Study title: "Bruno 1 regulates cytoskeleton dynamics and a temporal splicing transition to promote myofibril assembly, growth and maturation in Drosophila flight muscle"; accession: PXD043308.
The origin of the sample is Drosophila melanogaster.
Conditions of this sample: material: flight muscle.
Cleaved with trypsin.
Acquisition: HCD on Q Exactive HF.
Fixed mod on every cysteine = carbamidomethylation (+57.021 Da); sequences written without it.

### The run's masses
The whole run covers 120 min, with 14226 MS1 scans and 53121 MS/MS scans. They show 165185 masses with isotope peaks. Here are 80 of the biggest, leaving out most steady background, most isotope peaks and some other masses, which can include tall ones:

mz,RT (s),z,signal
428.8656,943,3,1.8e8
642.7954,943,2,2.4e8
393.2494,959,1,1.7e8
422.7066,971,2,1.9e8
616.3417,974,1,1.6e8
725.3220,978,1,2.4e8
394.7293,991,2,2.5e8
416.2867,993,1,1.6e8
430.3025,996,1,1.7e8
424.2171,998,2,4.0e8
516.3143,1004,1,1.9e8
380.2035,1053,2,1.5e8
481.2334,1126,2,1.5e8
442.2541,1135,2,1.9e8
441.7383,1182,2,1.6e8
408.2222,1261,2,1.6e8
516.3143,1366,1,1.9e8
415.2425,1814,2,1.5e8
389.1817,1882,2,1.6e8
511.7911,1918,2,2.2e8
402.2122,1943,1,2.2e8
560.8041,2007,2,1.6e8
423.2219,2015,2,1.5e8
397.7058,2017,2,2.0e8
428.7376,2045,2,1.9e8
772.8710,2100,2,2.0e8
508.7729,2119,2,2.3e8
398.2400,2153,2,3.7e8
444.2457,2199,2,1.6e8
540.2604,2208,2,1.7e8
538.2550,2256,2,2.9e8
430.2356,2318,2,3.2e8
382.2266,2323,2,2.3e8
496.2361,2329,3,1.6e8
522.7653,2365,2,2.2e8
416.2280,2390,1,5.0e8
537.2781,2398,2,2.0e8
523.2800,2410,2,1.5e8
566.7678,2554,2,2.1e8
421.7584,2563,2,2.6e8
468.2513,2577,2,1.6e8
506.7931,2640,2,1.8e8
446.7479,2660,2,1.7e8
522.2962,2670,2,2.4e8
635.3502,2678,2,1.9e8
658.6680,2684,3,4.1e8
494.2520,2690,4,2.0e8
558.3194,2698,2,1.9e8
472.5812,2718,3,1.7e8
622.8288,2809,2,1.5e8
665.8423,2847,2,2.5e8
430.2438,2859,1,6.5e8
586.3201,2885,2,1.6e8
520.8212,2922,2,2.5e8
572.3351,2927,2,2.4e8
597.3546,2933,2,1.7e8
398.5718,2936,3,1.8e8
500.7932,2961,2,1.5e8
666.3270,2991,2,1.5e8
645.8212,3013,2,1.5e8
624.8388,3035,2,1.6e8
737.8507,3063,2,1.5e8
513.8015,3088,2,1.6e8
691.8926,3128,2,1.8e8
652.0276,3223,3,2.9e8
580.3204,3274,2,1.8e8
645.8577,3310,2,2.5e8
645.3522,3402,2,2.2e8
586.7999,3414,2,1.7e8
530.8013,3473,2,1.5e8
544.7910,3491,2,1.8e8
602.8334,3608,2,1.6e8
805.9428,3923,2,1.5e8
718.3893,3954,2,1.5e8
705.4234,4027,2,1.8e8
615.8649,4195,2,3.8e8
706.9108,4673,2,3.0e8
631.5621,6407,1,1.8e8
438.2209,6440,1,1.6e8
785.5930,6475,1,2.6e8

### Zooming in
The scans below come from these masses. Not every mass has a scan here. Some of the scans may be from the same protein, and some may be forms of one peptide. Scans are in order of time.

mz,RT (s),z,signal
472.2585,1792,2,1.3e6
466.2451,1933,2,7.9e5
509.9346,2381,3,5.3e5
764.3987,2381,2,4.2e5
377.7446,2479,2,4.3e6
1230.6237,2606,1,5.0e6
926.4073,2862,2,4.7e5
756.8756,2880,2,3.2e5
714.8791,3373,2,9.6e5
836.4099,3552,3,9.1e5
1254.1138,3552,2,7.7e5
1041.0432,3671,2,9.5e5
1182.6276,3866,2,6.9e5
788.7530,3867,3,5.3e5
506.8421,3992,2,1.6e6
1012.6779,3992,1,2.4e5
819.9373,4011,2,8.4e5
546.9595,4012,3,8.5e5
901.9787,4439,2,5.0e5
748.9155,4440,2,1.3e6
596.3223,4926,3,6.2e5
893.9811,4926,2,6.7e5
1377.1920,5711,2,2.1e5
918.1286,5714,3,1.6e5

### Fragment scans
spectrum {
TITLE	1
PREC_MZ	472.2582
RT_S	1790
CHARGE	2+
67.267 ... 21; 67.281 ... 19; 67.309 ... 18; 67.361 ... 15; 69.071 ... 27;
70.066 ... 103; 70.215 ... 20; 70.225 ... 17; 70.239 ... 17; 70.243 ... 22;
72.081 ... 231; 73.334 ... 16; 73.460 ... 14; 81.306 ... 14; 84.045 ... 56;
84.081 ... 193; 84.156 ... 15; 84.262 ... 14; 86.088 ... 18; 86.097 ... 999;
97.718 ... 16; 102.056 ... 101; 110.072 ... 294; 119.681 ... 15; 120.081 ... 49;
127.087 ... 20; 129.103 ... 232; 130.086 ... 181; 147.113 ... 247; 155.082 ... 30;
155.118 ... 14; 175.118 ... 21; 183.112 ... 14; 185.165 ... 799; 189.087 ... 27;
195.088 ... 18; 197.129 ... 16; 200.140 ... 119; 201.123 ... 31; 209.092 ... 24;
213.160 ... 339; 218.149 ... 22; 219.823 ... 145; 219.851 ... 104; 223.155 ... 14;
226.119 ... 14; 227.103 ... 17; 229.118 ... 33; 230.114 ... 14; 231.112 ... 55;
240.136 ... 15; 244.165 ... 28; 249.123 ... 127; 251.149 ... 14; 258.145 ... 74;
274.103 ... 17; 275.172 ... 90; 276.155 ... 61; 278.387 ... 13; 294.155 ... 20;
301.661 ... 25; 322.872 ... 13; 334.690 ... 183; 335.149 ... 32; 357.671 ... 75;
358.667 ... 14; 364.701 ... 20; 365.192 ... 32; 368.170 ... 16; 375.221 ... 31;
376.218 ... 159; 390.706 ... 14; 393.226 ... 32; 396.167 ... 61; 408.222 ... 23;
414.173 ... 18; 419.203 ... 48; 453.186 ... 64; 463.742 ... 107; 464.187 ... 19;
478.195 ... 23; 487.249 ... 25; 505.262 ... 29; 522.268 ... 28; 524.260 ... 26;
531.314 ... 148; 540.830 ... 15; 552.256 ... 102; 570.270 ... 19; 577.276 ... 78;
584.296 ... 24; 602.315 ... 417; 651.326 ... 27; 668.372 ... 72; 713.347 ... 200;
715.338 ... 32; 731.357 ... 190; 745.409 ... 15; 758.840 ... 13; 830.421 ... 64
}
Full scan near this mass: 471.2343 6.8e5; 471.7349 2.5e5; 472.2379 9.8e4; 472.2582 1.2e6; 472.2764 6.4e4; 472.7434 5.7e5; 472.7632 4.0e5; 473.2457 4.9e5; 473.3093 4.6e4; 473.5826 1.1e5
Suggested sequence: IVEPETGAK
Match confidence: confident
Alternatives: none
Source protein: Lon protease homolog, mitochondrial (Lon, Q7KUT2)
Annotated peaks: imm(P) = 70.066 | imm(V) = 72.081 | imm(E-H2O) = 84.045 | imm(K-NH3) = 84.081 | imm(L/I) = 86.097 | imm(E) = 102.056 | y_1-H2O = 129.103 | y_1-NH3 = 130.086 | y_1 = 147.113 | a_2 = 185.165 | y_2-H2O = 200.140 | y_2-NH3 = 201.123 | int(EP-H2O) = 209.092 | b_2 = 213.160 | y_2 = 218.149 | int(EP) = 227.103 | int(VE) = 229.118 | int(TGA) = 230.114 | y_3-NH3 = 258.145 | y_3 = 275.172 | y_6 2+ = 301.661 | y_7-NH3 2+ = 357.671 | y_4 = 376.218 | prec-NH3 2+ = 463.742 | y_5-H2O = 487.249 | y_5 = 505.262 | y_6 = 602.315 | y_7-H2O = 713.347 | y_7 = 731.357 | y_8 = 830.421

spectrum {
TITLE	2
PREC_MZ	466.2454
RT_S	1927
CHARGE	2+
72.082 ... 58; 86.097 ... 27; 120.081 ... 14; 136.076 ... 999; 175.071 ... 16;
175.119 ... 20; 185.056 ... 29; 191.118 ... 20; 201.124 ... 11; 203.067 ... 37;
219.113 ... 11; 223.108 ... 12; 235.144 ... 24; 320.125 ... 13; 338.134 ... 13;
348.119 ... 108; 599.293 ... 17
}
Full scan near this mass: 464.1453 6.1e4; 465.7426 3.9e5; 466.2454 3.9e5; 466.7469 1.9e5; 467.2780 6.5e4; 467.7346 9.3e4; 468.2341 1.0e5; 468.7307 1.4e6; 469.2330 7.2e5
Suggested sequence: ETAQLVDR
Match confidence: possible
Alternatives: none
Source protein: Protein suppressor of forked (su(f), P25991), if the peptide is right
Annotated peaks: imm(V) = 72.082 | imm(L/I) = 86.097 | y_1 = 175.119

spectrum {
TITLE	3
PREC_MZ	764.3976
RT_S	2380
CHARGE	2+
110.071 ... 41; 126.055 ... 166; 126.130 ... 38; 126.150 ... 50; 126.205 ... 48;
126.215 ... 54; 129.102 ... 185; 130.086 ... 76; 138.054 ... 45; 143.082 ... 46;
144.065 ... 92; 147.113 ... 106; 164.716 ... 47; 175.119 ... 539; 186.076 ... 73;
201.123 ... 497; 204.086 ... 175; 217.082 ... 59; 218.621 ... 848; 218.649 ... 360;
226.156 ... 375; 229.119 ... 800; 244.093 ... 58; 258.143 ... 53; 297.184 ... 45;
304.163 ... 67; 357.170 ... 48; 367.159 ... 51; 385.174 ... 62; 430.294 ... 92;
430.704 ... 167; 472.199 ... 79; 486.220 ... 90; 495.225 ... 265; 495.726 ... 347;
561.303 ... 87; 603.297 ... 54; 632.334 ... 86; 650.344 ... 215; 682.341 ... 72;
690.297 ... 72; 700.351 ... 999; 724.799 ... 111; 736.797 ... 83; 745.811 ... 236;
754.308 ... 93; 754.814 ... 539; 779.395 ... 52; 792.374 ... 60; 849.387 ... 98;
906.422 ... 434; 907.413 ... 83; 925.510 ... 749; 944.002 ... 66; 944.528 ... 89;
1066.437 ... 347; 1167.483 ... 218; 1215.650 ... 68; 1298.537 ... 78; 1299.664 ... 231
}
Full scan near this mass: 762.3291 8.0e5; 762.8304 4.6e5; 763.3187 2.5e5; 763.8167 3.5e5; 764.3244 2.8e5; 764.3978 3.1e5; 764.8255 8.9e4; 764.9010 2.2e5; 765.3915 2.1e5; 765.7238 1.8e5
Suggested sequence: VESSSLPKPPTEEK
Match confidence: probable
Alternatives: none
Source protein: Lon protease homolog, mitochondrial (Lon, Q7KUT2)
Annotated peaks: y_1-H2O = 129.102 | y_1-NH3 = 130.086 | y_1 = 147.113 | a_2 = 201.123 | b_2 = 229.119 | y_2-H2O = 258.143 | b_4-H2O = 385.174 | b_5-H2O = 472.199 | b_6 = 603.297 | y_12 2+ = 650.344 | b_7-H2O = 682.341 | b_7 = 700.351

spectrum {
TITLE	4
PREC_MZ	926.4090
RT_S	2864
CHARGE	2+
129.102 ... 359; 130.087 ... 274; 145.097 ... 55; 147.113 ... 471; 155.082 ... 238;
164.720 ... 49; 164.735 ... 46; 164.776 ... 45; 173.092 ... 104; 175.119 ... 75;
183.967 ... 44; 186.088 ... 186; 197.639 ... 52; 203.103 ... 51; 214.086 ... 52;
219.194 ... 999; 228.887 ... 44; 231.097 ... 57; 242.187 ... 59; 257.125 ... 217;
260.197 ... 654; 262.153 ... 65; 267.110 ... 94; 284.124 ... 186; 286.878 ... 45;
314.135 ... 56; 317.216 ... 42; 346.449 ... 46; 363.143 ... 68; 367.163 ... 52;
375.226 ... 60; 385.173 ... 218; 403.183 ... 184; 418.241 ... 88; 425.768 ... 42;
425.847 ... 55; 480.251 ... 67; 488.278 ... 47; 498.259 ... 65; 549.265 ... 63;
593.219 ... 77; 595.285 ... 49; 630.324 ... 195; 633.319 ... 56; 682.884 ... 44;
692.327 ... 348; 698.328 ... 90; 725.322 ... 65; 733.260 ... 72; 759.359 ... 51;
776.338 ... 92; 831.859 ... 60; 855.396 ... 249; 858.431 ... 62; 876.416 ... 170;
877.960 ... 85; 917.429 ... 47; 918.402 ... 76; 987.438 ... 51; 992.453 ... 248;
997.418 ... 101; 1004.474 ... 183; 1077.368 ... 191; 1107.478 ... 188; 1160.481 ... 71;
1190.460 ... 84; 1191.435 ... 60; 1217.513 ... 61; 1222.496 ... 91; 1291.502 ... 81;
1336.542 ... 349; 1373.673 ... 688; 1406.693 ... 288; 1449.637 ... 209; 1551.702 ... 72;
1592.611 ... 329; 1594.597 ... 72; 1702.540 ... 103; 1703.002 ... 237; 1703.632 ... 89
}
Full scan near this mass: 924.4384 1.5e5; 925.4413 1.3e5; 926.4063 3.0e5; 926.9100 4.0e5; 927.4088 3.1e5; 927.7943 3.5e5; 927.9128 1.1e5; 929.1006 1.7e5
Suggested sequence: ATETLNDDHYGMEDIK
Match confidence: confident
Alternatives: none
Source protein: Lon protease homolog, mitochondrial (Lon, Q7KUT2)
Annotated peaks: y_1-H2O = 129.102 | y_1-NH3 = 130.087 | a_2 = 145.097 | y_1 = 147.113 | b_2-H2O = 155.082 | b_2 = 173.092 | int(TE-CO) = 203.103 | int(TE) = 231.097 | y_2-H2O = 242.187 | y_2 = 260.197 | b_3-H2O = 284.124 | y_3 = 375.226 | b_4-H2O = 385.173 | b_4 = 403.183 | b_5-H2O = 498.259 | y_6 = 692.327 | y_12 2+ = 725.322 | y_14-NH3 2+ = 831.859 | y_7 = 855.396 | y_8 = 992.453 | b_9 = 997.418 | y_9 = 1107.478 | b_10 = 1160.481 | b_11 = 1217.513 | y_10 = 1222.496 | y_11 = 1336.542 | y_12 = 1449.637 | b_14 = 1592.611

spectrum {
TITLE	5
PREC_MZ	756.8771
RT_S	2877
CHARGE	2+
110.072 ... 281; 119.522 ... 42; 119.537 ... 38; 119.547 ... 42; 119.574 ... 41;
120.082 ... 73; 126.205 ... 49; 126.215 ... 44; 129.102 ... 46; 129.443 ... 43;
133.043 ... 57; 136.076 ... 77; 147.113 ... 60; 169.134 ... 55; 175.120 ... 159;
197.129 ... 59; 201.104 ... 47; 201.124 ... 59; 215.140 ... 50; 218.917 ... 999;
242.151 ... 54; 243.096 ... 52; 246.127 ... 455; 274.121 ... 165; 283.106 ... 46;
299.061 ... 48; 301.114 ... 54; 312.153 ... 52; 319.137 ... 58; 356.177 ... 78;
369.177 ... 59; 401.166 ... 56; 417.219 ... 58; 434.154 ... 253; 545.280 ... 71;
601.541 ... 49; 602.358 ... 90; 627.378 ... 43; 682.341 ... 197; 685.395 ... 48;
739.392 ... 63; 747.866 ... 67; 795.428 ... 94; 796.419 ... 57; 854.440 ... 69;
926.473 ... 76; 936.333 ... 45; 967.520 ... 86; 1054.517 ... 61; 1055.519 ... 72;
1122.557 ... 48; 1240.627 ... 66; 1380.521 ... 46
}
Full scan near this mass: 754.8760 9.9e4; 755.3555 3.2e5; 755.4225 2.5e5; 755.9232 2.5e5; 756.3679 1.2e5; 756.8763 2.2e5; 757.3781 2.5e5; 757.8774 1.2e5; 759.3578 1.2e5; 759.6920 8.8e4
Suggested sequence: ESLQQMLHQNQR isolated at M+1
Match confidence: confident
Alternatives: none
Source protein: Lon protease homolog, mitochondrial (Lon, Q7KUT2)
Annotated peaks: imm(H) = 110.072 | y_1 = 175.120 | b_3-H2O = 312.153 | y_3 = 417.219 | y_4 = 545.280 | y_5 = 682.341 | prec-NH3 2+ = 747.866 | y_6 = 795.428 | y_7 = 926.473 | y_8 = 1054.517 | y_8 13C = 1055.519

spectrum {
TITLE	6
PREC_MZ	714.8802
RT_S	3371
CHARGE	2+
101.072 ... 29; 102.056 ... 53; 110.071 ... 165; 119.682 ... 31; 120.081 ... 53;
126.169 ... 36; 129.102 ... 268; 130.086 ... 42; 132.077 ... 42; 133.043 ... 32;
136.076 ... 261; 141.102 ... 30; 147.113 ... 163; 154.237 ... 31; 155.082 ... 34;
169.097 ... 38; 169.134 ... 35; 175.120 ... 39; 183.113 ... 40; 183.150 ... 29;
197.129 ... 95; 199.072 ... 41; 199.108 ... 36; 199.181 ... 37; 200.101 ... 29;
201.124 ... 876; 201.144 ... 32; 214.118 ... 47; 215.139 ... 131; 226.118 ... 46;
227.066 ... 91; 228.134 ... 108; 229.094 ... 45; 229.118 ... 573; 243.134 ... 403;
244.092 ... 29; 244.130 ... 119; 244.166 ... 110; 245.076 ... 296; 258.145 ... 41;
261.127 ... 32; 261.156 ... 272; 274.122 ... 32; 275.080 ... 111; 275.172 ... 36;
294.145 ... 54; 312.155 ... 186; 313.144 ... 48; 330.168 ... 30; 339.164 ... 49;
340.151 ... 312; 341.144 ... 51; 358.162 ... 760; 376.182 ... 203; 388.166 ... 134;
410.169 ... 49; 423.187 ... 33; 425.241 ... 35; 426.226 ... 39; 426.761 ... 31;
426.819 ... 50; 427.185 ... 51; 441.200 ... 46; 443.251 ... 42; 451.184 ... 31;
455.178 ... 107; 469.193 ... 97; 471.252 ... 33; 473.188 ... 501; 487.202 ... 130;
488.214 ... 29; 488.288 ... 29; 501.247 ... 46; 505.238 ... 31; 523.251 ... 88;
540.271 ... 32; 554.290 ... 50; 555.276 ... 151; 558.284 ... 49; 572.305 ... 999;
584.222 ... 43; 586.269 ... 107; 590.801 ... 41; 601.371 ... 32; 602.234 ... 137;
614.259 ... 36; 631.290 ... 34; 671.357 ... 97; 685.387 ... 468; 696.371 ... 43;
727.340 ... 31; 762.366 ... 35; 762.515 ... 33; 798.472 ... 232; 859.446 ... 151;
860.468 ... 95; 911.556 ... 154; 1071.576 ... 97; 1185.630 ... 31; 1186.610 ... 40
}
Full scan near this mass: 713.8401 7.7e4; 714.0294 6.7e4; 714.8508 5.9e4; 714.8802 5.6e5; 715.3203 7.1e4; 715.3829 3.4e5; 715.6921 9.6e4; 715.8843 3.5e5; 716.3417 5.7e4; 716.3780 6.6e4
Suggested sequence: SGVNCLILPVDNK
Match confidence: confident
Alternatives: none
Source protein: Lon protease homolog, mitochondrial (Lon, Q7KUT2)
Annotated peaks: y_1-H2O = 129.102 | y_1-NH3 = 130.086 | imm(C(cam)) = 133.043 | y_1 = 147.113 | b_3-H2O = 226.118 | b_3 = 244.130 | y_2 = 261.156 | int(PVD) = 312.155 | b_4-NH3 = 341.144 | y_3 = 376.182 | int(NCL) = 388.166 | int(LPVD) = 425.241 | int(NCLI) = 501.247 | y_5-H2O = 554.290 | y_5-NH3 = 555.276 | y_5 = 572.305 | b_6-NH3 = 614.259 | b_6 = 631.290 | y_12 2+ = 671.357 | y_6 = 685.387 | b_7-NH3 = 727.340 | y_7 = 798.472 | y_8 = 911.556 | y_9 = 1071.576 | y_10 = 1185.630

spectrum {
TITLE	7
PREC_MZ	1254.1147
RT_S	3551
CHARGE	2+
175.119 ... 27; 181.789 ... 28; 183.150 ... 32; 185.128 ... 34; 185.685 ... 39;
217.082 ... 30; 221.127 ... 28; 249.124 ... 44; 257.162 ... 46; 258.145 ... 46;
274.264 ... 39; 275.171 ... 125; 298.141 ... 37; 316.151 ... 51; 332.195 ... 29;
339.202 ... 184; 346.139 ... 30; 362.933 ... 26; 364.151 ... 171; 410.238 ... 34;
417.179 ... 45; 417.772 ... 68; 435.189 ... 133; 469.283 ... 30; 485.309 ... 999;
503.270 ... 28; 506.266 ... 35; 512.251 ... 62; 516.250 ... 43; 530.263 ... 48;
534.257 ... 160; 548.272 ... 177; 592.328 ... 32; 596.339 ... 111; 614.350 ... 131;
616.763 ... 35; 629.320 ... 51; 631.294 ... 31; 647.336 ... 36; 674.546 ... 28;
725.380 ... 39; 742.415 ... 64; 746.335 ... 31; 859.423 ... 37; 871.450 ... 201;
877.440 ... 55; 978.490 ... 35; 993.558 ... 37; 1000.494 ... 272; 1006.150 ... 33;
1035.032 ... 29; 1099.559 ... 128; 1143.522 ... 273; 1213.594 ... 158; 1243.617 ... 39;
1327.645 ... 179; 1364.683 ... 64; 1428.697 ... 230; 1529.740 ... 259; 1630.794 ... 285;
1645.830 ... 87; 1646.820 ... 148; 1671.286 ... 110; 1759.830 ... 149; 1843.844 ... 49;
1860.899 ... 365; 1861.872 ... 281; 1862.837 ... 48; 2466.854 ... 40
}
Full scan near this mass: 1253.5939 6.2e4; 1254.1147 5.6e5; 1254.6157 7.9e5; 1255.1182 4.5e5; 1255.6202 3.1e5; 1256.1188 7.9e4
Suggested sequence: IAFTDVTETTTNNVEEQEPLQK
Match confidence: confident
Alternatives: none
Source protein: Lon protease homolog, mitochondrial (Lon, Q7KUT2)
Annotated peaks: b_2 = 185.128 | int(TD) = 217.082 | int(FT-CO) = 221.127 | int(FT) = 249.124 | y_2-H2O = 257.162 | y_2-NH3 = 258.145 | y_2 = 275.171 | int(TDV-H2O) = 298.141 | int(TDV) = 316.151 | b_3 = 332.195 | int(PLQ) = 339.202 | int(FTD-H2O) = 346.139 | int(FTD) = 364.151 | int(AFTD) = 435.189 | y_4 = 485.309 | b_5-H2O = 530.263 | b_5 = 548.272 | y_5-H2O = 596.339 | y_5 = 614.350 | b_6-H2O = 629.320 | b_6 = 647.336 | y_6-NH3 = 725.380 | y_6 = 742.415 | b_8-H2O = 859.423 | y_7 = 871.450 | b_8 = 877.440 | b_9 = 978.490 | y_8 = 1000.494 | y_9 = 1099.559 | y_10 = 1213.594 | y_11 = 1327.645 | y_12 = 1428.697 | y_13 = 1529.740 | y_14 = 1630.794 | y_15 = 1759.830 | y_16-NH3 = 1843.844 | y_16 = 1860.899

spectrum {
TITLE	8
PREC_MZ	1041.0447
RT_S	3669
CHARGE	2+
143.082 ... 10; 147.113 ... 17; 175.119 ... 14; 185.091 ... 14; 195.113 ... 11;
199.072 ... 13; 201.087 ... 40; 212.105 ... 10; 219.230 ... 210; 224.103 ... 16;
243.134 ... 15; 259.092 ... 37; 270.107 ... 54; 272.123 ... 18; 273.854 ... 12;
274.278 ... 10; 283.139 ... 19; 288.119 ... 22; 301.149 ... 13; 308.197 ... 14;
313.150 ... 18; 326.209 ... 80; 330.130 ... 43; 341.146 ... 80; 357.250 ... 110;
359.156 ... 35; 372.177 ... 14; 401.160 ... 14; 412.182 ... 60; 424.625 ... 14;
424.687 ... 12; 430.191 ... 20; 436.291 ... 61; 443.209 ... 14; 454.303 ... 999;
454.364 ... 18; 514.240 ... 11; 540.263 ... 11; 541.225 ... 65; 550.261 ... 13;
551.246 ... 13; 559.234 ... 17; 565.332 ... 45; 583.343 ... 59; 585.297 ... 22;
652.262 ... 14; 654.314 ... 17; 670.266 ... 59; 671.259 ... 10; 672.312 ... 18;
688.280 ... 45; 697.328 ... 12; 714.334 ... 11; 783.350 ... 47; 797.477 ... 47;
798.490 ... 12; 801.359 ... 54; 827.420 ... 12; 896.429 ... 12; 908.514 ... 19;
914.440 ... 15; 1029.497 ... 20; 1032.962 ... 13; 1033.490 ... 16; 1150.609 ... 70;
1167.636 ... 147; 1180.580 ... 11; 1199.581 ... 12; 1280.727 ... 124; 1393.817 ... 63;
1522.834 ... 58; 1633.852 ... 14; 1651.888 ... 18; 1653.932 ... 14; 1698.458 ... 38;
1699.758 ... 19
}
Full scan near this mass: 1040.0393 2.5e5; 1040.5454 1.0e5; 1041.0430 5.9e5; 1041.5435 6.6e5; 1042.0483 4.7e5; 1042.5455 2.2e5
Suggested sequence: ESAAAEELIQNQTLEPPLK
Match confidence: confident
Alternatives: none
Source protein: Lon protease homolog, mitochondrial (Lon, Q7KUT2)
Annotated peaks: int(AA) = 143.082 | y_1 = 147.113 | int(PP) = 195.113 | b_2-H2O = 199.072 | int(AE) = 201.087 | int(EL) = 243.134 | int(EE) = 259.092 | b_3-H2O = 270.107 | int(AAE) = 272.123 | b_3 = 288.119 | int(SAAA) = 301.149 | int(PPL) = 308.197 | int(AEE) = 330.130 | b_4-H2O = 341.146 | y_3 = 357.250 | b_4 = 359.156 | int(EEL) = 372.177 | b_5-H2O = 412.182 | b_5 = 430.191 | y_4-H2O = 436.291 | y_4 = 454.303 | b_6-H2O = 541.225 | b_6 = 559.234 | y_5-H2O = 565.332 | y_5 = 583.343 | b_7-H2O = 670.266 | b_7 = 688.280 | b_8-H2O = 783.350 | y_7 = 797.477 | b_8 = 801.359 | b_9-H2O = 896.429 | y_8-NH3 = 908.514 | b_9 = 914.440 | y_10-NH3 = 1150.609 | y_10 = 1167.636 | y_11 = 1280.727 | y_12 = 1393.817 | y_13 = 1522.834 | y_14-H2O = 1633.852 | y_14 = 1651.888

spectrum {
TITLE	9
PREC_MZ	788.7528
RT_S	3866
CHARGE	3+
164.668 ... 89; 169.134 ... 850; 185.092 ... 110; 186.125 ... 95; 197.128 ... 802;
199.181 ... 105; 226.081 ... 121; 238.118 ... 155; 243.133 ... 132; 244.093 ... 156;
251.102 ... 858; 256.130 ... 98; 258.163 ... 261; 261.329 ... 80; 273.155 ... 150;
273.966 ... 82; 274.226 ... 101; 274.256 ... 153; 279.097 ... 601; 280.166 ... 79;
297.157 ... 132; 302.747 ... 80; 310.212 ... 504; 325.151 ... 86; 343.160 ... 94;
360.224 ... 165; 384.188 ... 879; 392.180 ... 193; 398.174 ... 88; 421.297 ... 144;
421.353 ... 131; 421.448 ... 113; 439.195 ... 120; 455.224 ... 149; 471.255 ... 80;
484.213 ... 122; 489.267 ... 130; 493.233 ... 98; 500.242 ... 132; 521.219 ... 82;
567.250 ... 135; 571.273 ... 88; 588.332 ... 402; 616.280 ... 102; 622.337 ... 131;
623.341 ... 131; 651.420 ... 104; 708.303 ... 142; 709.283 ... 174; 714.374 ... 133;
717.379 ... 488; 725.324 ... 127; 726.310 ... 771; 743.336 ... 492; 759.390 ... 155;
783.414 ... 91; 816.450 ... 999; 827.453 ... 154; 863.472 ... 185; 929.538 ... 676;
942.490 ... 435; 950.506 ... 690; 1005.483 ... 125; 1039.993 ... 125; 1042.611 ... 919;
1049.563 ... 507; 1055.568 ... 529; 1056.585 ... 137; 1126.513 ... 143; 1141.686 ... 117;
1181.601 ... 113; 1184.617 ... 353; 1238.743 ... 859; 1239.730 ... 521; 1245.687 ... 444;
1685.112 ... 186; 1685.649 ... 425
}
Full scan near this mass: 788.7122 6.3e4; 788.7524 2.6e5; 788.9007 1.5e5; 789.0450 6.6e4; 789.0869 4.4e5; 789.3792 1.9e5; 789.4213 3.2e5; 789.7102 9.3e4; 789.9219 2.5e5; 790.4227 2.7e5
Suggested sequence: ENVNQSAPSAQPVLIVEVENVK
Match confidence: confident
Alternatives: none
Source protein: Lon protease homolog, mitochondrial (Lon, Q7KUT2)
Annotated peaks: b_2-H2O = 226.081 | int(SAP-H2O) = 238.118 | b_2 = 244.093 | int(SAP) = 256.130 | int(AQP) = 297.157 | int(PVL) = 310.212 | b_3-H2O = 325.151 | b_3 = 343.160 | y_3 = 360.224 | int(QSAP) = 384.188 | b_4-H2O = 439.195 | y_4-H2O = 471.255 | y_4 = 489.267 | b_5-H2O = 567.250 | y_5 = 588.332 | y_6 = 717.379 | b_7-H2O = 725.324 | b_7-NH3 = 726.310 | b_7 = 743.336 | y_7 = 816.450 | y_8 = 929.538 | y_9 = 1042.611 | b_11 = 1126.513 | y_10 = 1141.686 | y_11 = 1238.743

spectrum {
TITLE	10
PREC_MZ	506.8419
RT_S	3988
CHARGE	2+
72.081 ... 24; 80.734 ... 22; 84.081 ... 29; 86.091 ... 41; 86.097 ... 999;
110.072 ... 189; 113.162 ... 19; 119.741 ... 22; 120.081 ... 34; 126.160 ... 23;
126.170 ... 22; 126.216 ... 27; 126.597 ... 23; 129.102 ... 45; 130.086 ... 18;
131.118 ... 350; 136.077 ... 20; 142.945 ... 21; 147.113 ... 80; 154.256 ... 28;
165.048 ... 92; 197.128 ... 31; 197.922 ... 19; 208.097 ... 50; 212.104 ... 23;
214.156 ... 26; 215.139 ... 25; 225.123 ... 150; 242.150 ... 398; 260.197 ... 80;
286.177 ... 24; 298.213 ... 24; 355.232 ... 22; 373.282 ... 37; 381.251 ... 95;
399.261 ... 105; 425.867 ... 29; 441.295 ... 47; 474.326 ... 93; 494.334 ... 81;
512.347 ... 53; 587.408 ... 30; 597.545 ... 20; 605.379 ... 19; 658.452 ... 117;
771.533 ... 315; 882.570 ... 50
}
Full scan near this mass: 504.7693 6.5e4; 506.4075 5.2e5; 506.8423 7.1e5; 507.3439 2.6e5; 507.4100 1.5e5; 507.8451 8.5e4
Suggested sequence: LQLALTLLK
Match confidence: confident
Alternatives: none
Source protein: Lon protease homolog, mitochondrial (Lon, Q7KUT2)
Annotated peaks: imm(K-NH3) = 84.081 | imm(L/I) = 86.097 | y_1-H2O = 129.102 | y_1-NH3 = 130.086 | y_1 = 147.113 | int(LT-H2O) = 197.128 | a_2 = 214.156 | int(LT) = 215.139 | b_2-NH3 = 225.123 | b_2 = 242.150 | y_2 = 260.197 | int(ALT) = 286.177 | int(LAL) = 298.213 | b_3 = 355.232 | y_3 = 373.282 | int(LALT) = 399.261 | y_8-H2O 2+ = 441.295 | y_4 = 474.326 | y_5 = 587.408 | y_6 = 658.452 | y_7 = 771.533 | y_8-NH3 = 882.570

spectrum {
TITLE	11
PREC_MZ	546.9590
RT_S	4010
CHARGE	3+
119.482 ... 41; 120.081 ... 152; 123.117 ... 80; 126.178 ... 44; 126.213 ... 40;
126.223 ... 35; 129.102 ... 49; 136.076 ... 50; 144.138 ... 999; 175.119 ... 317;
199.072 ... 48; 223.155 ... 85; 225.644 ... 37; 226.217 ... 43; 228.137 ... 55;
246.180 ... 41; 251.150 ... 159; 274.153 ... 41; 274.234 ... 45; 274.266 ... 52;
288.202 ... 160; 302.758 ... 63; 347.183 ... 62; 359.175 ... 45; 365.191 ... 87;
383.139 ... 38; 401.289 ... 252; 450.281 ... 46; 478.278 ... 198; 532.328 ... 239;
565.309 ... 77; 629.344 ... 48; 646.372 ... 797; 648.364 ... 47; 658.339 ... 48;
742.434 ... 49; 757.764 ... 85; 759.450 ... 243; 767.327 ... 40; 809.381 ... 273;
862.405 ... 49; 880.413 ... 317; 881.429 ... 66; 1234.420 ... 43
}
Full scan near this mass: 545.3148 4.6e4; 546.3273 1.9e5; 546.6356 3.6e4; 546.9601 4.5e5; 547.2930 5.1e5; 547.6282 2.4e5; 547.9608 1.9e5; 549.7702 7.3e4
Suggested sequence: HINISEDALNMLIR
Match confidence: confident
Alternatives: none
Source protein: Lon protease homolog, mitochondrial (Lon, Q7KUT2)
Annotated peaks: y_1 = 175.119 | a_2 = 223.155 | b_2 = 251.150 | b_5-H2O 2+ = 274.153 | y_2 = 288.202 | b_3-H2O = 347.183 | int(LNM) = 359.175 | b_3 = 365.191 | y_3 = 401.289 | a_4 = 450.281 | b_4 = 478.278 | y_4 = 532.328 | b_5 = 565.309 | y_5-NH3 = 629.344 | y_5 = 646.372 | y_6-NH3 = 742.434 | y_6 = 759.450 | b_7 = 809.381 | b_8-H2O = 862.405 | b_8 = 880.413

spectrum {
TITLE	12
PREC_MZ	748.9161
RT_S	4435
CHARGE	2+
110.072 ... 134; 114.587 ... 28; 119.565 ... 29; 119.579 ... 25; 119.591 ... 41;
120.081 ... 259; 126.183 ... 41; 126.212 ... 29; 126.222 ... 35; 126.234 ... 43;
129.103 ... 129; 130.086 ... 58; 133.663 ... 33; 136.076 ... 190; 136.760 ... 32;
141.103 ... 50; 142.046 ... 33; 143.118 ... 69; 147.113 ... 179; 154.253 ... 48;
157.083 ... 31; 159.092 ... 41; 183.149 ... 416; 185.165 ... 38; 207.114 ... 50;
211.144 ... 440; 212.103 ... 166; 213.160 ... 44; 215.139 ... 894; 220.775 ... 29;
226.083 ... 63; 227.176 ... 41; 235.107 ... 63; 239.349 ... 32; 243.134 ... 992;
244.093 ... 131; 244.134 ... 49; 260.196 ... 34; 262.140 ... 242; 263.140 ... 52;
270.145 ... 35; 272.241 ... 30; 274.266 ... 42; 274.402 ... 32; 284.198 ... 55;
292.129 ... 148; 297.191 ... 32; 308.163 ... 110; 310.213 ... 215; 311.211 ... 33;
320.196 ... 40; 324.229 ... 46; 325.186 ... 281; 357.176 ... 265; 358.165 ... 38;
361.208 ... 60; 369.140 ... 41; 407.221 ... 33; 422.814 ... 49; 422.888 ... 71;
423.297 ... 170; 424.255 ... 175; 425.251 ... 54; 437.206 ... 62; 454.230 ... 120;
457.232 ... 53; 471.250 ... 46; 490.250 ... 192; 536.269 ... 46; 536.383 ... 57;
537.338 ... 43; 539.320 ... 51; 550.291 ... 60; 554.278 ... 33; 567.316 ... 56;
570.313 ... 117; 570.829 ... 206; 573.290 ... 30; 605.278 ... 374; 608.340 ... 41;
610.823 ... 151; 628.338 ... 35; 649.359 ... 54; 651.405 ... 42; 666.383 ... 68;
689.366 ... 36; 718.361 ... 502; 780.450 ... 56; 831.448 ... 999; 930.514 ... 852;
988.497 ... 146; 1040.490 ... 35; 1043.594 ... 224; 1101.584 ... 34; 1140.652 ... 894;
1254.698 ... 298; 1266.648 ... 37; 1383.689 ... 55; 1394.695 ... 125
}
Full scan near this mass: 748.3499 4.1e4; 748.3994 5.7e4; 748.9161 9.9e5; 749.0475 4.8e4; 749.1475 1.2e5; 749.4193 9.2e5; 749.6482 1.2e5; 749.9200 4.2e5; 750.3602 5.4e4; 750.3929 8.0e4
Suggested sequence: IENPLVLIDEVDK
Match confidence: confident
Alternatives: none
Source protein: Lon protease homolog, mitochondrial (Lon, Q7KUT2)
Annotated peaks: y_1-H2O = 129.103 | y_1-NH3 = 130.086 | y_1 = 147.113 | int(PL-CO) = 183.149 | int(LV-CO) = 185.165 | int(PL) = 211.144 | int(NP) = 212.103 | int(LV) = 213.160 | a_2 = 215.139 | int(EN-H2O) = 226.083 | int(LI) = 227.176 | b_2 = 243.134 | int(EN) = 244.093 | y_2 = 262.140 | int(PLV) = 310.213 | int(NPL) = 325.186 | b_3 = 357.176 | y_3 = 361.208 | y_7-H2O 2+ = 407.221 | int(PLVL) = 423.297 | int(NPLV) = 424.255 | b_4-NH3 = 437.206 | b_4 = 454.230 | int(IDEV) = 457.232 | y_4 = 490.250 | int(PLVLI) = 536.383 | a_5 = 539.320 | b_5-NH3 = 550.291 | b_5 = 567.316 | y_10 2+ = 570.829 | y_5 = 605.278 | b_6-NH3 = 649.359 | int(PLVLID) = 651.405 | b_6 = 666.383 | y_6 = 718.361 | y_7 = 831.448 | y_8 = 930.514 | y_9 = 1043.594 | y_10 = 1140.652 | y_11 = 1254.698

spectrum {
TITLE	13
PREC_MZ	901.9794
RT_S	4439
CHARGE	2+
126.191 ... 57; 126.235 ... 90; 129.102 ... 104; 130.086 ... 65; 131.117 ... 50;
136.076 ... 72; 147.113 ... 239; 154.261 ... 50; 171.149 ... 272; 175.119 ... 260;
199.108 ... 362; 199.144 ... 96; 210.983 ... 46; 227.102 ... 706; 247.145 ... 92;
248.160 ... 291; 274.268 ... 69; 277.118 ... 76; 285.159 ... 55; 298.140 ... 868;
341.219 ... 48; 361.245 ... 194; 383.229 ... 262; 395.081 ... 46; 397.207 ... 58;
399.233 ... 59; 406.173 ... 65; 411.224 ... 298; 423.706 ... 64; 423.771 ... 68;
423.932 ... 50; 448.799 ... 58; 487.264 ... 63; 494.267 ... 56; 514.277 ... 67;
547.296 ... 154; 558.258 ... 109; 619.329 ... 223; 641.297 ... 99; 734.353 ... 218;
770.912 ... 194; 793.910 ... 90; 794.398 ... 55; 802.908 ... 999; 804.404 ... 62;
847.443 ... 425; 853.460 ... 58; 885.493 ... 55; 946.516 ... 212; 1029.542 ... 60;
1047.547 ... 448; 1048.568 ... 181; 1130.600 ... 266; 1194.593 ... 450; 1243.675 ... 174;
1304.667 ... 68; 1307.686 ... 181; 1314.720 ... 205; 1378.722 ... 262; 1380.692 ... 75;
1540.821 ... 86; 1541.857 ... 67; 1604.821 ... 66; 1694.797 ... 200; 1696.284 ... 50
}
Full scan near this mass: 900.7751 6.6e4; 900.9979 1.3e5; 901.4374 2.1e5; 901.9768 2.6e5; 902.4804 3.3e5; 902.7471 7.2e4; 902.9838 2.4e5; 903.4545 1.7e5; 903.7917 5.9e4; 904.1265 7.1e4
Suggested sequence: VVPEAIM(+15.99)TVIDEELTK
Match confidence: confident
Alternatives: none
Source protein: Lon protease homolog, mitochondrial (Lon, Q7KUT2)
Annotated peaks: y_1-H2O = 129.102 | y_1-NH3 = 130.086 | y_1 = 147.113 | a_2 = 171.149 | int(PE-CO) = 199.108 | b_2 = 199.144 | int(PE) = 227.102 | y_2 = 248.160 | int(PEA) = 298.140 | y_3 = 361.245 | int(VPEA) = 397.207 | int(PEAI) = 411.224 | int(PEAIM(+15.99)) = 558.258 | y_5 = 619.329 | y_6 = 734.353 | y_14-CH4SO 2+ = 770.912 | y_14-H2O 2+ = 793.910 | y_14-NH3 2+ = 794.398 | y_14 2+ = 802.908 | y_7 = 847.443 | y_8 = 946.516 | y_9-H2O = 1029.542 | y_9 = 1047.547 | y_10-CH4SO = 1130.600 | y_10 = 1194.593 | y_11-CH4SO = 1243.675 | y_11 = 1307.686 | y_12-CH4SO = 1314.720 | y_12 = 1378.722 | y_14 = 1604.821

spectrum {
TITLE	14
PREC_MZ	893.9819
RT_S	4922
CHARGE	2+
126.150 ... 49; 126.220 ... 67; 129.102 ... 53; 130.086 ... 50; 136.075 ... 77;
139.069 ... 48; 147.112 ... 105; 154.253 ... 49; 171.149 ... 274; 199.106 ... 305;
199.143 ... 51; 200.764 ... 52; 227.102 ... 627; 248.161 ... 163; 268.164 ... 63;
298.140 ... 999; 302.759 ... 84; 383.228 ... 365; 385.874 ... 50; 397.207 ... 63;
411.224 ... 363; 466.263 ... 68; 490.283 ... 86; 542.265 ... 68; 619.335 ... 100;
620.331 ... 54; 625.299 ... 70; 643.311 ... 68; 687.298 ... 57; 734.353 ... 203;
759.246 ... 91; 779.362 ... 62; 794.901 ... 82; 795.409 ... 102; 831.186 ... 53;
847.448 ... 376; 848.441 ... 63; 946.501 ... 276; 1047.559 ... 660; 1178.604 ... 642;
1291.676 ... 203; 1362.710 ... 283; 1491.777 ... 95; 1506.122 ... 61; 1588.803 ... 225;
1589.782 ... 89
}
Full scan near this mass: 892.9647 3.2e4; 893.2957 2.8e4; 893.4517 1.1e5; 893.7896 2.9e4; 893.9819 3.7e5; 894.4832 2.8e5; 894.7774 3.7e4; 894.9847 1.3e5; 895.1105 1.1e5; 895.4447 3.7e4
Relative to scan 13, this peptide measures about 16.00 Da lighter. The peaks in common include that scan's b_2, y_1, y_2, y_5, y_6, y_7, y_8 and y_9. Moved by the same mass, divided by the ion's charge: that scan's y_10 to 1178.604, y_11 to 1291.676, y_12 to 1362.710, y_14 to 1588.803, y_14 2+ to 794.901.
Suggested sequence: VVPEAIMTVIDEELTK
Match confidence: confident
Alternatives: none
Source protein: Lon protease homolog, mitochondrial (Lon, Q7KUT2)
Annotated peaks: y_1-H2O = 129.102 | y_1-NH3 = 130.086 | y_1 = 147.112 | a_2 = 171.149 | int(PE-CO) = 199.106 | b_2 = 199.143 | int(PE) = 227.102 | y_2 = 248.161 | int(PEA) = 298.140 | int(VPEA) = 397.207 | int(PEAI) = 411.224 | y_4 = 490.283 | int(PEAIM) = 542.265 | y_5 = 619.335 | int(PEAIMT) = 643.311 | y_6 = 734.353 | y_14 2+ = 794.901 | y_14 2+ 13C = 795.409 | y_7 = 847.448 | y_8 = 946.501 | y_9 = 1047.559 | y_10 = 1178.604 | y_11 = 1291.676 | y_12 = 1362.710 | y_13 = 1491.777 | y_14 = 1588.803

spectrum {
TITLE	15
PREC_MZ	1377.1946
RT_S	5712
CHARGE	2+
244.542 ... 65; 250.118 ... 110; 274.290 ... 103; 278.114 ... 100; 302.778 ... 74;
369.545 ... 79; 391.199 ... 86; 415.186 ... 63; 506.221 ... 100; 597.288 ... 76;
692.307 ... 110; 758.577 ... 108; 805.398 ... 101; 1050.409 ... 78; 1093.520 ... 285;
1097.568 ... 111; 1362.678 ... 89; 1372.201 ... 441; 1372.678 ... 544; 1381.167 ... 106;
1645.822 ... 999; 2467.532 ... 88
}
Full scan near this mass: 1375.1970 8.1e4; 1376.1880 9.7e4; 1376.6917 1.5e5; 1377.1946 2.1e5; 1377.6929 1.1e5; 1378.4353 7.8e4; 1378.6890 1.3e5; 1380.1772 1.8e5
Suggested sequence: NYLDWLTSLPWGVISTENLCLEK isolated at M+2
Match confidence: probable
Alternatives: none
Source protein: Lon protease homolog, mitochondrial (Lon, Q7KUT2)
Annotated peaks: a_2 = 250.118 | b_2 = 278.114 | b_3 = 391.199 | b_4 = 506.221 | b_5 = 692.307 | b_6 = 805.398 | y_9 = 1093.520 | y_12 = 1362.678 | b_11-NH3 = 1372.678 | y_14 = 1645.822

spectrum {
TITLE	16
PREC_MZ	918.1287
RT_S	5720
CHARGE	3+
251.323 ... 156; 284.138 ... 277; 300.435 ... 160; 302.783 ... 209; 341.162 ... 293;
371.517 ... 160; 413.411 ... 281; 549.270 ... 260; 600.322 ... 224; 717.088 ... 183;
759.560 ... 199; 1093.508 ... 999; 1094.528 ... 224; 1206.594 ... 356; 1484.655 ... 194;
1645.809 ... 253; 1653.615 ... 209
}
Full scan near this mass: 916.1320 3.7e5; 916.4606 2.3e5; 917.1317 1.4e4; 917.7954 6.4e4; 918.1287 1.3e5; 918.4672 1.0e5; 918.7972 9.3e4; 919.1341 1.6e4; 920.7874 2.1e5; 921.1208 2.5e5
Suggested sequence: NYLDWLTSLPWGVISTENLCLEK isolated at M+1
Match confidence: possible
Alternatives: none
Source protein: Lon protease homolog, mitochondrial (Lon, Q7KUT2), if the peptide is right
Annotated peaks: int(PW) = 284.138 | int(PWG) = 341.162 | y_4 = 549.270 | y_9 = 1093.508 | y_10 = 1206.594 | y_14 = 1645.809

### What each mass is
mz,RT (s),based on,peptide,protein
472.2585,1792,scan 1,IVEPETGAK,Lon
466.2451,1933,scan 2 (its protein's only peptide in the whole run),ETAQLVDR (uncertain),"su(f), if the peptide is right (rests on one peptide)"
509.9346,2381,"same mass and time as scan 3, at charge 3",VESSSLPKPPTEEK,Lon
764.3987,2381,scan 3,VESSSLPKPPTEEK,Lon
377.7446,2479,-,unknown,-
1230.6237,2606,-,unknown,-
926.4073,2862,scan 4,ATETLNDDHYGMEDIK,Lon
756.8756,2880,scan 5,ESLQQMLHQNQR isolated at M+1,Lon
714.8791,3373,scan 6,SGVNCLILPVDNK,Lon
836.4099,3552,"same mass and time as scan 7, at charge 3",IAFTDVTETTTNNVEEQEPLQK,Lon
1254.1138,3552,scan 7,IAFTDVTETTTNNVEEQEPLQK,Lon
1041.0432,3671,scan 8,ESAAAEELIQNQTLEPPLK,Lon
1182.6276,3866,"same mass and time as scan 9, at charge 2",ENVNQSAPSAQPVLIVEVENVK,Lon
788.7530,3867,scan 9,ENVNQSAPSAQPVLIVEVENVK,Lon
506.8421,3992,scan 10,LQLALTLLK,Lon
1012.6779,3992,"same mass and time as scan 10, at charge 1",LQLALTLLK,Lon
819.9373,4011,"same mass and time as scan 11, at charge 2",HINISEDALNMLIR,Lon
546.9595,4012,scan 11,HINISEDALNMLIR,Lon
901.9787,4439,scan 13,VVPEAIM(+15.99)TVIDEELTK,Lon
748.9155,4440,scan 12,IENPLVLIDEVDK,Lon
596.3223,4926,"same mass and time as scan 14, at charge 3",VVPEAIMTVIDEELTK,Lon
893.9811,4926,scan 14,VVPEAIMTVIDEELTK,Lon
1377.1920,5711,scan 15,NYLDWLTSLPWGVISTENLCLEK isolated at M+2,Lon
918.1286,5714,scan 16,NYLDWLTSLPWGVISTENLCLEK isolated at M+1 (uncertain),"Lon, if the peptide is right"

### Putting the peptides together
- Scans 1, 3, 4, 5, 6, 7, 8, 9, 10, 11, 12, 13, 14 and 15: 13 peptides of Lon protease homolog, mitochondrial (Lon, Q7KUT2). These scans cover residues 254-272, 276-320, 353-364, 400-408, 470-485, 501-539, 623-635, 729-742, 948-960 and 988-1009 of its 1024 residues. Scan 16 may belong here too.